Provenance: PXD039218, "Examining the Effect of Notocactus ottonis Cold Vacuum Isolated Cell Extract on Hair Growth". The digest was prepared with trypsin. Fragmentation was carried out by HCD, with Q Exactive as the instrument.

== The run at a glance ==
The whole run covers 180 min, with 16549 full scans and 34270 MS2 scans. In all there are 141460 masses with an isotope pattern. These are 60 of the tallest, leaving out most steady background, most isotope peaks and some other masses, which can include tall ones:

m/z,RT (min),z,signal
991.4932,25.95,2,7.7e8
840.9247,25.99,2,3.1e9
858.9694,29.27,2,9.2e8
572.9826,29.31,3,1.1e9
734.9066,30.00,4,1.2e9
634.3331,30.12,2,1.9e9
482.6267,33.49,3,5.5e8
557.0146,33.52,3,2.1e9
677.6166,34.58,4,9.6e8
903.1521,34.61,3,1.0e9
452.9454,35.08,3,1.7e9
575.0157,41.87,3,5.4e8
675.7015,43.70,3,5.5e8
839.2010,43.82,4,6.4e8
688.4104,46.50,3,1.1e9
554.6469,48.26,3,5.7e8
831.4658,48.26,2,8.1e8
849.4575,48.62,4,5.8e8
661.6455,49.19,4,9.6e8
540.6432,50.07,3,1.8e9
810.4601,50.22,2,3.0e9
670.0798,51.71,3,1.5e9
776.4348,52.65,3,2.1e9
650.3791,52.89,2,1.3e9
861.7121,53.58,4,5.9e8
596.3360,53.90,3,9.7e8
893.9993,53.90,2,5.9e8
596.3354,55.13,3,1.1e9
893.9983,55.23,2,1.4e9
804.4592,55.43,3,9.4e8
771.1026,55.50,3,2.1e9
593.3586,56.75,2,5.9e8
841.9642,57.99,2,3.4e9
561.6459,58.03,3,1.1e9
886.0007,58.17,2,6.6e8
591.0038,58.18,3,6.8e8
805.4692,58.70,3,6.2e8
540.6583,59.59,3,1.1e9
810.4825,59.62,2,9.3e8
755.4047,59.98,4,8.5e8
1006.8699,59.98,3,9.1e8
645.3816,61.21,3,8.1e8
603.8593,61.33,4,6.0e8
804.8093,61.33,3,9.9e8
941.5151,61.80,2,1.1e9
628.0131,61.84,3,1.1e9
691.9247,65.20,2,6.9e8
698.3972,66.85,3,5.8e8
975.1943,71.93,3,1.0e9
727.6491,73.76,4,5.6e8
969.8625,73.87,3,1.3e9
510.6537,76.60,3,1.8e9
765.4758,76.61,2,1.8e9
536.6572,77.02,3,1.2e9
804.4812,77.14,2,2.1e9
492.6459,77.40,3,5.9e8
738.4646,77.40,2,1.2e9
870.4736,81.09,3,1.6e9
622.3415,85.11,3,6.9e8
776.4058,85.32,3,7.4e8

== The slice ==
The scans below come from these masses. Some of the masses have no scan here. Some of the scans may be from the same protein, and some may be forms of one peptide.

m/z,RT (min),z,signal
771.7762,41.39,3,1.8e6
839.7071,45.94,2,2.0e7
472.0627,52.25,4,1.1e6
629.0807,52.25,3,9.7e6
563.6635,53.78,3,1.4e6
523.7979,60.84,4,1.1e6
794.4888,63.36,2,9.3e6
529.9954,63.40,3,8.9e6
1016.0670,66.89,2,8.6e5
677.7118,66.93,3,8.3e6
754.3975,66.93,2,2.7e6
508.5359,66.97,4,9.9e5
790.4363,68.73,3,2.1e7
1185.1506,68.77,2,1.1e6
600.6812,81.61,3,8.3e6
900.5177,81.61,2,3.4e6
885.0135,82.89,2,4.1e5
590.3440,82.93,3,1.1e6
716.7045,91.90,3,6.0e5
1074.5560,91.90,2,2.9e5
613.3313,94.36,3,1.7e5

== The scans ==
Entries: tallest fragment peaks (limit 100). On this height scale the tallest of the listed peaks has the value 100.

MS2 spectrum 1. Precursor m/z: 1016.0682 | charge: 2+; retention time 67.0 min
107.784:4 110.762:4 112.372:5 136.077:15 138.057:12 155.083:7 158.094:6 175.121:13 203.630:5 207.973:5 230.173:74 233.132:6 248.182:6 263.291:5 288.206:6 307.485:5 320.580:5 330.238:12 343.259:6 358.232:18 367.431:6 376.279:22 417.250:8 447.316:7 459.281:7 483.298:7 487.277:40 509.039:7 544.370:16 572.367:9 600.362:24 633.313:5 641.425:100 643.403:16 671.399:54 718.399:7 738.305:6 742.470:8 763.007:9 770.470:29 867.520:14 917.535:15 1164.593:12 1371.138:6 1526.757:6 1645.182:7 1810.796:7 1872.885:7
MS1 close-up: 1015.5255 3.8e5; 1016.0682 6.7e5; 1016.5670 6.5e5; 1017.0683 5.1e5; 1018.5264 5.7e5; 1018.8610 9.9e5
Ion assignments:
230.173: whole tag
330.238: a1
358.232: b1
376.279: y1
447.316: y2
459.281: a2
487.277: b2
544.370: y3
572.367: a3
600.362: b3
641.425: y4
643.403: a4
671.399: b4
742.470: a5
770.470: b5
867.520: y6
917.535: b6
1164.593: b8
Candidate: (+229.16)-QELAVFC(+57.02)SPEPPAK(+229.16)
Assignment confidence: 0.99
Protein: Talin-1 (Tln1, P26039, Mus musculus)

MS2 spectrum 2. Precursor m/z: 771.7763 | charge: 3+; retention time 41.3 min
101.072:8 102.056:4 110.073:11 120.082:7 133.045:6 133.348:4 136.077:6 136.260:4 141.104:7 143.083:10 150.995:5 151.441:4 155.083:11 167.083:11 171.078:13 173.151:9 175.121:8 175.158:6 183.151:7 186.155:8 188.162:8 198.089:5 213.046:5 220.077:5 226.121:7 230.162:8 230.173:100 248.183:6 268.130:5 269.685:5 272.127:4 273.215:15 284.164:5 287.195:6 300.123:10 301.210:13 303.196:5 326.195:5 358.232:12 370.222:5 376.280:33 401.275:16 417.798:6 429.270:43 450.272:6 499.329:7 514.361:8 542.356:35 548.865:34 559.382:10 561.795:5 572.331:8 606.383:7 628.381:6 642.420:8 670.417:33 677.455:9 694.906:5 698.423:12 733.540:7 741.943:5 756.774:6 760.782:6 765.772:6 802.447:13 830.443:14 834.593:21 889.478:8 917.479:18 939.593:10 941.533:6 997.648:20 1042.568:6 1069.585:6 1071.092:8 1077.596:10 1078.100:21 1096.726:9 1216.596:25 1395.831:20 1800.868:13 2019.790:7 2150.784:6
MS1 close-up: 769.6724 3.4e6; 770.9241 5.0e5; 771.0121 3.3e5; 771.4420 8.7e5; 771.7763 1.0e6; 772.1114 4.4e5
Ion assignments:
101.072: Imm-Q
133.045: Imm-C(cam)
136.077: Imm-Y
230.173: whole tag
272.127: internal SPS
273.215: a1
300.123: internal PSD
301.210: b1
358.232: b2
376.280: y1
401.275: a3
417.798: y3 2+
429.270: b3
499.329: y4 2+
514.361: a4
542.356: b4
548.865: y5 2+
606.383: y6 2+
642.420: a5
670.417: b5
698.423: y8 2+
733.540: y2
741.943: y9 2+
765.772: prec-NH3 3+
802.447: a6
830.443: b6
834.593: y3
917.479: b7
997.648: y4
1096.726: y5
1216.596: b10
1395.831: y8
Candidate: (+229.16)-AGALQC(+57.02)SPSDVYTK(+229.16)K(+229.16) via the M+1 peak
Assignment confidence: 0.99
Protein: Talin-1 (Tln1, P26039, Mus musculus)

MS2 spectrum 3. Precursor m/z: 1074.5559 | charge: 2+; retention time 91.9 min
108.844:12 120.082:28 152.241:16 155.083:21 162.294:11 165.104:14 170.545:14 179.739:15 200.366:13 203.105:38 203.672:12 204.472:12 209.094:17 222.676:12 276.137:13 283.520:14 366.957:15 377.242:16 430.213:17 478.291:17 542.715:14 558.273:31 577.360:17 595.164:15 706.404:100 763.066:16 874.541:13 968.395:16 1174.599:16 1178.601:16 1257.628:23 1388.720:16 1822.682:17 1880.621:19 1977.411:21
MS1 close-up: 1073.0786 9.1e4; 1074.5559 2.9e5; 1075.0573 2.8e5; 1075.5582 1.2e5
Ion assignments:
120.082: Imm-F
155.083: internal PG
203.105: y2
276.137: internal FQ
377.242: b1
430.213: internal PGFQ
478.291: b2
558.273: internal PGFQQ
577.360: b3
706.404: b4
1174.599: b8
Candidate: (+229.16)-FTVEPENQTIPGFQQPS
Assignment confidence: 0.90
Protein: Steroid receptor RNA activator 1 (Sra1, Q80VJ2, Mus musculus)

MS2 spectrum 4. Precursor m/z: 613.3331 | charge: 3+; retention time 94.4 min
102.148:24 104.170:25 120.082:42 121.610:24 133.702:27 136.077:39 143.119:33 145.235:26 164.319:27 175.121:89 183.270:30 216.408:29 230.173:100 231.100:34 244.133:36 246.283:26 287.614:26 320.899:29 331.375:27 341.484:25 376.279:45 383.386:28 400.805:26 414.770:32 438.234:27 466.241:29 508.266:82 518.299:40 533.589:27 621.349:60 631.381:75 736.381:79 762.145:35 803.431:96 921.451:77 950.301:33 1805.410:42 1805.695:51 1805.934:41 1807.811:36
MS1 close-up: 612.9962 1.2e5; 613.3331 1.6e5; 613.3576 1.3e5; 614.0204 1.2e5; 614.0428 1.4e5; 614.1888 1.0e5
Ion assignments:
136.077: Imm-Y
175.121: y1
230.173: whole tag
508.266: b2
518.299: y4
621.349: b3
631.381: y5
736.381: b4
803.431: y7
921.451: b6
Candidate: (+229.16)-YDLDQGLGDLLTER via the M+1 peak
Assignment confidence: 0.90
Protein: E3 ubiquitin-protein ligase BRE1A (Rnf20, Q5DTM8, Mus musculus)

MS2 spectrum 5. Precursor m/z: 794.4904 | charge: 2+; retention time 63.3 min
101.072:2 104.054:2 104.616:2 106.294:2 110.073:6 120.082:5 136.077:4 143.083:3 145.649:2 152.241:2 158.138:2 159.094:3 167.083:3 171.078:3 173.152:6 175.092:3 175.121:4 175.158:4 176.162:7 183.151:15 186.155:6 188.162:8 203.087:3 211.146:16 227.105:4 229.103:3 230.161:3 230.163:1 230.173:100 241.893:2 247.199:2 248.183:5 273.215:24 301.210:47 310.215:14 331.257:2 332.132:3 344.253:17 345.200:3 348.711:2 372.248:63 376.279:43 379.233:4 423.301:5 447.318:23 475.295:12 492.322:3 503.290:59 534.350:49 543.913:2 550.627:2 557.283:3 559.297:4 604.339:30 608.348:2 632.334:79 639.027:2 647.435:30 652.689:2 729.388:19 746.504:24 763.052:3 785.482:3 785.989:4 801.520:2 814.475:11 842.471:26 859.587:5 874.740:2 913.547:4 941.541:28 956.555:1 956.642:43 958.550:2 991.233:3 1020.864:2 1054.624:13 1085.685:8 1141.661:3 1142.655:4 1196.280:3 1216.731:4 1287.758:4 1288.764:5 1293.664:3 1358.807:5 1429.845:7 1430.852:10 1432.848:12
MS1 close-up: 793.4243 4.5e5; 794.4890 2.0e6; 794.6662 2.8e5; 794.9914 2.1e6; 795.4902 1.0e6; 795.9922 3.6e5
Ion assignments:
104.054: Imm-M
175.092: internal AM-CO
183.151: internal PI-CO
203.087: internal AM
211.146: internal PI
227.105: internal EP
230.173: whole tag
273.215: a1
301.210: b1
310.215: internal PIV
332.132: internal AME
344.253: a2
372.248: b2
376.279: y1
423.301: internal PIVI
447.318: y2
475.295: a3
503.290: b3
534.350: y3
604.339: a4
632.334: b4
647.435: y4
729.388: b5
746.504: y5
785.482: prec-H2O 2+
785.989: prec-H2O 2+ M+1
814.475: a6
842.471: b6
859.587: y6
913.547: a7
941.541: b7
956.642: y7
1054.624: b8
1085.685: y8
1141.661: b9
1142.655: b9 M+1
1216.731: y9
1287.758: y10
1288.764: y10 M+1
Candidate: (+229.16)-AAMEPIVISAK(+229.16)
Assignment confidence: 0.99
Protein: Talin-1 (Tln1, P26039, Mus musculus)

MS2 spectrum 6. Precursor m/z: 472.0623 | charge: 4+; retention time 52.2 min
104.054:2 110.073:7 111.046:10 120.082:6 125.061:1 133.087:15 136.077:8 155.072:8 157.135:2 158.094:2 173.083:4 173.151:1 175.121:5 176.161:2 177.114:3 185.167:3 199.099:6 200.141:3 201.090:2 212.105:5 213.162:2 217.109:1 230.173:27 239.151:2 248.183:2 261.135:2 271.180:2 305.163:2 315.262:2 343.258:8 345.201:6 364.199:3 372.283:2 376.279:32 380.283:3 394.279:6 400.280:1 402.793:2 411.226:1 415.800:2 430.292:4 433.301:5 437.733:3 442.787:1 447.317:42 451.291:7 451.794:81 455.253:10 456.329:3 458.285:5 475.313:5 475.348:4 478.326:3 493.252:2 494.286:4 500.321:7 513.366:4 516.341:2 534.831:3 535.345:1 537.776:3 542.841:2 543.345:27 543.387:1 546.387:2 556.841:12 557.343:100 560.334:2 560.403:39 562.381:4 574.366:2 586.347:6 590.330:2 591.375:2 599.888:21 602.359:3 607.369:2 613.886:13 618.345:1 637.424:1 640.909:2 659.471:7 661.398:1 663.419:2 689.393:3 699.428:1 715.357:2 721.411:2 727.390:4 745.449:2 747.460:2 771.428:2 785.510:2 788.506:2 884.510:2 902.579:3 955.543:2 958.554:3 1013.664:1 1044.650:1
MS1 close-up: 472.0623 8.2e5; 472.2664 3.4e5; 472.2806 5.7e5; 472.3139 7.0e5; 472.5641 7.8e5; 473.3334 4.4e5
Ion assignments:
185.167: internal IV-CO
212.105: internal PN
213.162: internal IV
230.173: whole tag
315.262: a1
343.258: b1
376.279: y1
394.279: b3 2+
430.292: b2
442.787: b4-H2O 2+
447.317: y2
451.794: b4 2+
500.321: b5 2+
557.343: b6 2+
560.334: internal SK(+229.16)D
560.403: y3
613.886: b7 2+
659.471: y4
663.419: b8 2+
902.579: b4
Candidate: (+229.16)-LSK(+229.16)DPNIVIAK(+229.16)
Assignment confidence: 0.99
Protein: Protein disulfide-isomerase A3 (Pdia3, P27773, Mus musculus)

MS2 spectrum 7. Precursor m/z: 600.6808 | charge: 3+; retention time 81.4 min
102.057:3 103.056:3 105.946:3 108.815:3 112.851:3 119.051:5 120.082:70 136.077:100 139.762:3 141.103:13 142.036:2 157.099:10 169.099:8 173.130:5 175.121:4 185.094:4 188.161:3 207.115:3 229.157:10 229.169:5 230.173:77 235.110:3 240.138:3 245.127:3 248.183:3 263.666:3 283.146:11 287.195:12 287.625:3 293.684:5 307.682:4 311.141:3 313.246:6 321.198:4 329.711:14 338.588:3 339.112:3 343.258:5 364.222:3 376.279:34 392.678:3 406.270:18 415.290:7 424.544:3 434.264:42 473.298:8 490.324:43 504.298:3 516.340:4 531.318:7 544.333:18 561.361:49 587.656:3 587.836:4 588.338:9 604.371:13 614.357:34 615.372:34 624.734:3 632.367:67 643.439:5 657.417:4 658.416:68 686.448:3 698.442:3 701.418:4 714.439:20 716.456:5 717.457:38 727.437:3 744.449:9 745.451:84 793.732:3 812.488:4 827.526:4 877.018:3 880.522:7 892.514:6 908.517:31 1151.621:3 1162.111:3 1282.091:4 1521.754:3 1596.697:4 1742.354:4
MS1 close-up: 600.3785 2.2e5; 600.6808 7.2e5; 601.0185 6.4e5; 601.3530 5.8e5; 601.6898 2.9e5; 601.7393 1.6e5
Ion assignments:
120.082: Imm-F
136.077: Imm-Y
141.103: internal PA-CO
157.099: internal SP-CO
169.099: internal PA
185.094: internal SP
207.115: internal FS-CO
230.173: whole tag
235.110: internal FS
283.146: internal YF-CO
287.195: b1
311.141: internal YF
321.198: y4-NH3 2+
329.711: y4 2+
364.222: y5-H2O 2+
376.279: y1
406.270: a2
434.264: b2
473.298: y2-NH3
490.324: y2
531.318: b3
544.333: y3-NH3
561.361: y3
604.371: a4
614.357: b4-H2O
632.367: b4
658.416: y4
717.457: a5
727.437: b5-H2O
745.451: b5
880.522: a6
892.514: y6
908.517: b6
Candidate: (+229.16)-GFPTIYFSPANK(+229.16)
Assignment confidence: 0.99
Protein: Protein disulfide-isomerase A3 (Pdia3, P27773, Mus musculus)

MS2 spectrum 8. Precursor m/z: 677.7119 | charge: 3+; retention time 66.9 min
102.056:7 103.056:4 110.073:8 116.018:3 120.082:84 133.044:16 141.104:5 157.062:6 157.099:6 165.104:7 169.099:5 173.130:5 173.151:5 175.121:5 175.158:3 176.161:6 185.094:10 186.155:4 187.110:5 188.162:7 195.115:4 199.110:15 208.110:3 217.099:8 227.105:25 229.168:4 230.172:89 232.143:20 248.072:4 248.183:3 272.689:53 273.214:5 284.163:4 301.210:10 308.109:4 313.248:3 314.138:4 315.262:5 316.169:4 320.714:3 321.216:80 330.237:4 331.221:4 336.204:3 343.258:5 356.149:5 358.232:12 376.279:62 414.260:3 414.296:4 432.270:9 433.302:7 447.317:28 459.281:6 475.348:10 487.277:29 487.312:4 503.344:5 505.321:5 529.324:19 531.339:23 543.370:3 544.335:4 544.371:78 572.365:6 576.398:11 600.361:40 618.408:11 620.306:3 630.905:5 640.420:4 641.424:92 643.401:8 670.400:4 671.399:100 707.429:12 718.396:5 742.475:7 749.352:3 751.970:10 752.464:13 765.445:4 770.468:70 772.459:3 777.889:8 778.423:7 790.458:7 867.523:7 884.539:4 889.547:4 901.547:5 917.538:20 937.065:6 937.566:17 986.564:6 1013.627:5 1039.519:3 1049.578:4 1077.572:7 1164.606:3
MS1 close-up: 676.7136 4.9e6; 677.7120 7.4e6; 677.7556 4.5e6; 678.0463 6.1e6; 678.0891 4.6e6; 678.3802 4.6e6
Same neutral mass as scan 1, at another charge and at about the same time. The peaks in common include that scan's b5, b6, b8, y1, y2, y3, y4 and y6.
Ion assignments:
102.056: Imm-E
120.082: Imm-F
133.044: Imm-C(cam)
141.104: internal PA-CO
157.099: internal SP-CO
169.099: internal PA
185.094: internal SP
195.115: internal PP
199.110: internal PE-CO
227.105: internal PE
230.172: whole tag
248.072: internal C(+57.02)S
272.689: y3 2+
308.109: internal FC(+57.02)
314.138: internal SPE
321.216: y4 2+
330.237: a1
358.232: b1
376.279: y1
447.317: y2
459.281: a2
487.277: b2
544.371: y3
572.365: a3
600.361: b3
641.424: y4
643.401: a4
671.399: b4
742.475: a5
752.464: b5-H2O
770.468: b5
867.523: y6
889.547: a6
917.538: b6
1049.578: a7
1077.572: b7
1164.606: b8
Candidate: (+229.16)-QELAVFC(+57.02)SPEPPAK(+229.16)
Assignment confidence: 0.99
Protein: Talin-1 (Tln1, P26039, Mus musculus)
Probable co-eluting peptide: (+229.16)-ALDLELK(+229.16)GDIEK(+229.16) (3+, m/z 677.76): b2 414.296, y2 505.321, b3 529.324, y3 618.408, y5 790.458, b6 884.539

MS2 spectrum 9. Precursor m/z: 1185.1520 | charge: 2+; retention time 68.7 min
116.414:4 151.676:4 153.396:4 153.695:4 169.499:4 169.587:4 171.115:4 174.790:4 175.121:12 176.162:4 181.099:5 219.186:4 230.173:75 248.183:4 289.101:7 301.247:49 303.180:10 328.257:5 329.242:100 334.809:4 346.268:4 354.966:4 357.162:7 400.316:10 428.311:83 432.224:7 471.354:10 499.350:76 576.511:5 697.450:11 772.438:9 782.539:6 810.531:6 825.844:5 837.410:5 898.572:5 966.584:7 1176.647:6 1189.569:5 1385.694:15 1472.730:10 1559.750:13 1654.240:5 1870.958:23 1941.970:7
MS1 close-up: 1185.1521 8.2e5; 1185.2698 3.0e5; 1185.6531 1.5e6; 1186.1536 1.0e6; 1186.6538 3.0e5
Ion assignments:
171.115: internal VA
175.121: y1
230.173: whole tag
289.101: internal C(+57.02)Q
301.247: a1
303.180: y3
329.242: b1
357.162: internal PVC(+57.02)
400.316: a2
428.311: b2
432.224: y4
471.354: a3
499.350: b3
697.450: b5
772.438: y7
782.539: a6
810.531: b6
966.584: b8-H2O
1176.647: prec-NH3 2+
1189.569: y10
1385.694: y12
1472.730: y13
1559.750: y14
1870.958: y17
1941.970: y18
Candidate: (+229.16)-VVAPTISSPVC(+57.02)QEQLVEAGR
Assignment confidence: 0.99
Protein: Talin-1 (Tln1, P26039, Mus musculus)

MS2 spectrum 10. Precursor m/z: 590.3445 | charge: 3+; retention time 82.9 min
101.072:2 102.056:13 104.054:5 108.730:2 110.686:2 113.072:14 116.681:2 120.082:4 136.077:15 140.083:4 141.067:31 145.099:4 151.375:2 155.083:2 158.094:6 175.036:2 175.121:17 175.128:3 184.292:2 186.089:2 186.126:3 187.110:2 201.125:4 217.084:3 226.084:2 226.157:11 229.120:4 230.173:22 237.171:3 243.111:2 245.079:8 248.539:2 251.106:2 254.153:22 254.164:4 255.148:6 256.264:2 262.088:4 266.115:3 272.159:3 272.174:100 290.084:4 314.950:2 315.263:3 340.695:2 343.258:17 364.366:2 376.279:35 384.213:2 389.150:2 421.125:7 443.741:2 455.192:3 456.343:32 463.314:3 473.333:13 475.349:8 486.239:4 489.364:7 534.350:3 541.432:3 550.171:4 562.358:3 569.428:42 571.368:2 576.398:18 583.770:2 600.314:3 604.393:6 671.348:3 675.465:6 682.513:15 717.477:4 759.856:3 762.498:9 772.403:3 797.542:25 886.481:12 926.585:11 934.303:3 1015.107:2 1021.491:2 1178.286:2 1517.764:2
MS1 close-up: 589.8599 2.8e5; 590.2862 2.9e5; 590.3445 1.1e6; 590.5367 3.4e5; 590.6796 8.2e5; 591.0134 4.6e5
Ion assignments:
102.056: Imm-E
158.094: y1-NH3
175.121: y1
186.089: internal AN
201.125: internal ID-CO
217.084: internal DE-CO
229.120: internal ID
230.173: whole tag
245.079: internal DE
254.164: y2-H2O
255.148: y2-NH3
272.174: y2
315.263: a1
343.258: b1
456.343: b2
541.432: a3
569.428: b3
600.314: y5
671.348: y6
682.513: b4
772.403: y7
797.542: b5
926.585: b6
Candidate: (+229.16)-ILIIDEATANVDPR
Assignment confidence: 0.99
Protein: ATP-binding cassette sub-family C member 4 (Abcc4, E9Q236, Mus musculus)

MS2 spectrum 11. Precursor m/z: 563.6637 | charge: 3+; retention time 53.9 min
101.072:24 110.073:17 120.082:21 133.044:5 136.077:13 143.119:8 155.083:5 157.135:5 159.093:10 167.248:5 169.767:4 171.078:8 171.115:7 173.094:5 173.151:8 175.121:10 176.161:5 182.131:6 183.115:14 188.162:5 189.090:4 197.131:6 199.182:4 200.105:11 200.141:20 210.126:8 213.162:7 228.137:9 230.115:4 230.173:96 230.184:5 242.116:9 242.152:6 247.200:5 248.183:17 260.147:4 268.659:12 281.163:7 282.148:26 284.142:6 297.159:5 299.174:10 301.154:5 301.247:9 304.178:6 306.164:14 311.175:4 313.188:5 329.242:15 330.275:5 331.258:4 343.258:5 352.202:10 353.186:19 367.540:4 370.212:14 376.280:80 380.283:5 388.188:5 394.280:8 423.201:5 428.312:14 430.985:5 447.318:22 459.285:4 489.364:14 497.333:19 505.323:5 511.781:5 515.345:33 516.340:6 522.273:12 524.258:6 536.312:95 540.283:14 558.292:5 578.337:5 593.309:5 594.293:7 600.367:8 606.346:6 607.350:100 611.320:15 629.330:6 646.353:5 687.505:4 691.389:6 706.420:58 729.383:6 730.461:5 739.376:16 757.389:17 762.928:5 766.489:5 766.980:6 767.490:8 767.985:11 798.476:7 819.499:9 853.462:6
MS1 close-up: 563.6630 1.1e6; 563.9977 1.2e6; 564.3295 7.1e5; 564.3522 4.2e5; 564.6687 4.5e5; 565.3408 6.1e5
Ion assignments:
101.072: a1
133.044: Imm-C(cam)
143.119: internal VA-CO
155.083: internal TA-H2O
171.078: internal ST-H2O
171.115: internal VA
173.094: internal TA
189.090: internal ST
200.105: internal AQ
200.141: a2
210.126: b2-H2O
213.162: internal LV
228.137: b2
230.115: internal AAS
230.173: whole tag
242.152: internal QL
260.147: y2-NH3 2+
268.659: y2 2+
281.163: b3-H2O
282.148: b3-NH3
299.174: b3
301.154: internal TAQ
304.178: y3 2+
313.188: internal AQL
352.202: b4-H2O
353.186: b4-NH3
370.212: b4
376.280: y1
388.188: internal STAQ
536.312: y2
540.283: b6-H2O
558.292: b6
607.350: y3
611.320: b7-H2O
629.330: b7
706.420: y4
739.376: b8-H2O
757.389: b8
819.499: y5
Candidate: QVAASTAQLLVAC(+57.02)K(+229.16)
Assignment confidence: 0.99
Protein: Talin-1 (Tln1, P26039, Mus musculus) (or a close relative)

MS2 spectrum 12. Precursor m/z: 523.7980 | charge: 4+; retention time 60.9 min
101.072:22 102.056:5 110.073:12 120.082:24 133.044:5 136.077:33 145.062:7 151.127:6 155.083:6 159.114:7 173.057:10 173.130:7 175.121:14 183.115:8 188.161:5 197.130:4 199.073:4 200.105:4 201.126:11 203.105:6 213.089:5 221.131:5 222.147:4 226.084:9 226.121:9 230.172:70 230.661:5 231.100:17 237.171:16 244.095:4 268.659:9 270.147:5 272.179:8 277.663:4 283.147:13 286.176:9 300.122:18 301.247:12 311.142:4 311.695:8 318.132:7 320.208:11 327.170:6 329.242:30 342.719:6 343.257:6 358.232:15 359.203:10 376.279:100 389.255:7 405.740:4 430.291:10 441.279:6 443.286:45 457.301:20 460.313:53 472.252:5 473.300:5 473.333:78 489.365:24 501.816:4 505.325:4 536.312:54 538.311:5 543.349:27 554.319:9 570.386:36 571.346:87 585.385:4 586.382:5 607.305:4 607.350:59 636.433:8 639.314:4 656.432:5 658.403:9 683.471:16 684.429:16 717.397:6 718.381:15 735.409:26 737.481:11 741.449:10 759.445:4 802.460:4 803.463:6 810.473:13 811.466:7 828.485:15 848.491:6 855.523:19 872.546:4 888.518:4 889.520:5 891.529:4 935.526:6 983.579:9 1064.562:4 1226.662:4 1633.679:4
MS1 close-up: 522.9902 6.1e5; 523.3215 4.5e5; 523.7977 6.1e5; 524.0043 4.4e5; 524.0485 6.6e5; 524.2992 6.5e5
Ion assignments:
101.072: Imm-Q
102.056: Imm-E
133.044: Imm-C(cam)
230.172: whole tag
268.659: y2 2+
300.122: internal TES-H2O
301.247: a1
318.132: internal TES
329.242: b1
376.279: y1
443.286: b2
536.312: y2
543.349: a3
554.319: b3-NH3
571.346: b3
607.350: y3
656.432: a4
684.429: b4
717.397: y4-H2O
718.381: y4-NH3
735.409: y4
741.449: b5
810.473: b6-H2O
811.466: b6-NH3
828.485: b6
848.491: y5
935.526: y6
1064.562: y7
1226.662: b10-H2O
Candidate: (+229.16)-VNQIGSVTESLQAC(+57.02)K(+229.16)
Assignment confidence: 0.50
Competing matches: (+229.16)-VNQIGSVTESIQAC(+57.02)K(+229.16) [0.50]
Protein: Beta-enolase (Eno3, P21550, Mus musculus) (or a close relative)

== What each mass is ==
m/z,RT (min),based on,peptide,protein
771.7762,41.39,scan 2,(+229.16)-AGALQC(+57.02)SPSDVYTK(+229.16)K(+229.16) via the M+1 peak,Tln1
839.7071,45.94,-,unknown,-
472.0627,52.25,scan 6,(+229.16)-LSK(+229.16)DPNIVIAK(+229.16),Pdia3
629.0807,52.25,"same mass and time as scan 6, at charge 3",(+229.16)-LSK(+229.16)DPNIVIAK(+229.16),Pdia3
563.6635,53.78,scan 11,QVAASTAQLLVAC(+57.02)K(+229.16),Tln1 (or a close relative)
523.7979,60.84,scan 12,(+229.16)-VNQIGSVTESLQAC(+57.02)K(+229.16) (I or L uncertain),Eno3 (or a close relative)
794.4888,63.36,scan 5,(+229.16)-AAMEPIVISAK(+229.16),Tln1
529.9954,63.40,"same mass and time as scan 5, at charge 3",(+229.16)-AAMEPIVISAK(+229.16),Tln1
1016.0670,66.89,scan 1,(+229.16)-QELAVFC(+57.02)SPEPPAK(+229.16),Tln1
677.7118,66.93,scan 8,(+229.16)-QELAVFC(+57.02)SPEPPAK(+229.16),Tln1
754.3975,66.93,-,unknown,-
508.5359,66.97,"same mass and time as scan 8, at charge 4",(+229.16)-QELAVFC(+57.02)SPEPPAK(+229.16),Tln1
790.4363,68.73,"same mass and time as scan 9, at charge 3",(+229.16)-VVAPTISSPVC(+57.02)QEQLVEAGR,Tln1
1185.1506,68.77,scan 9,(+229.16)-VVAPTISSPVC(+57.02)QEQLVEAGR,Tln1
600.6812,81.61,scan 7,(+229.16)-GFPTIYFSPANK(+229.16),Pdia3
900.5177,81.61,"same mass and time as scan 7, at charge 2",(+229.16)-GFPTIYFSPANK(+229.16),Pdia3
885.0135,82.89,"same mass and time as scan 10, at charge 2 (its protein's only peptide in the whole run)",(+229.16)-ILIIDEATANVDPR,Abcc4 (rests on one peptide)
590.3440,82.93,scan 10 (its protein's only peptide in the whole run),(+229.16)-ILIIDEATANVDPR,Abcc4 (rests on one peptide)
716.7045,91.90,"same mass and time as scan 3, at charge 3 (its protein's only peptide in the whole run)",(+229.16)-FTVEPENQTIPGFQQPS,Sra1 (rests on one peptide)
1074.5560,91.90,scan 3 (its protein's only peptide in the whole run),(+229.16)-FTVEPENQTIPGFQQPS,Sra1 (rests on one peptide)
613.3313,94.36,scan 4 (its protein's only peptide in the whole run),(+229.16)-YDLDQGLGDLLTER via the M+1 peak,Rnf20 (rests on one peptide)

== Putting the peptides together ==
- Scans 1, 2, 5, 8, 9 and 11: 5 peptides of Talin-1 (Tln1, P26039, Mus musculus). These scans cover residues 722-741, 1594-1604, 1934-1948, 2155-2168 and 2430-2443 of its 2541 residues. 1 of the peptides could also come from a close relative.
- Scans 6 and 7: 2 peptides of Protein disulfide-isomerase A3 (Pdia3, P27773, Mus musculus). These scans cover residues 423-433 and 449-460 of its 505 residues.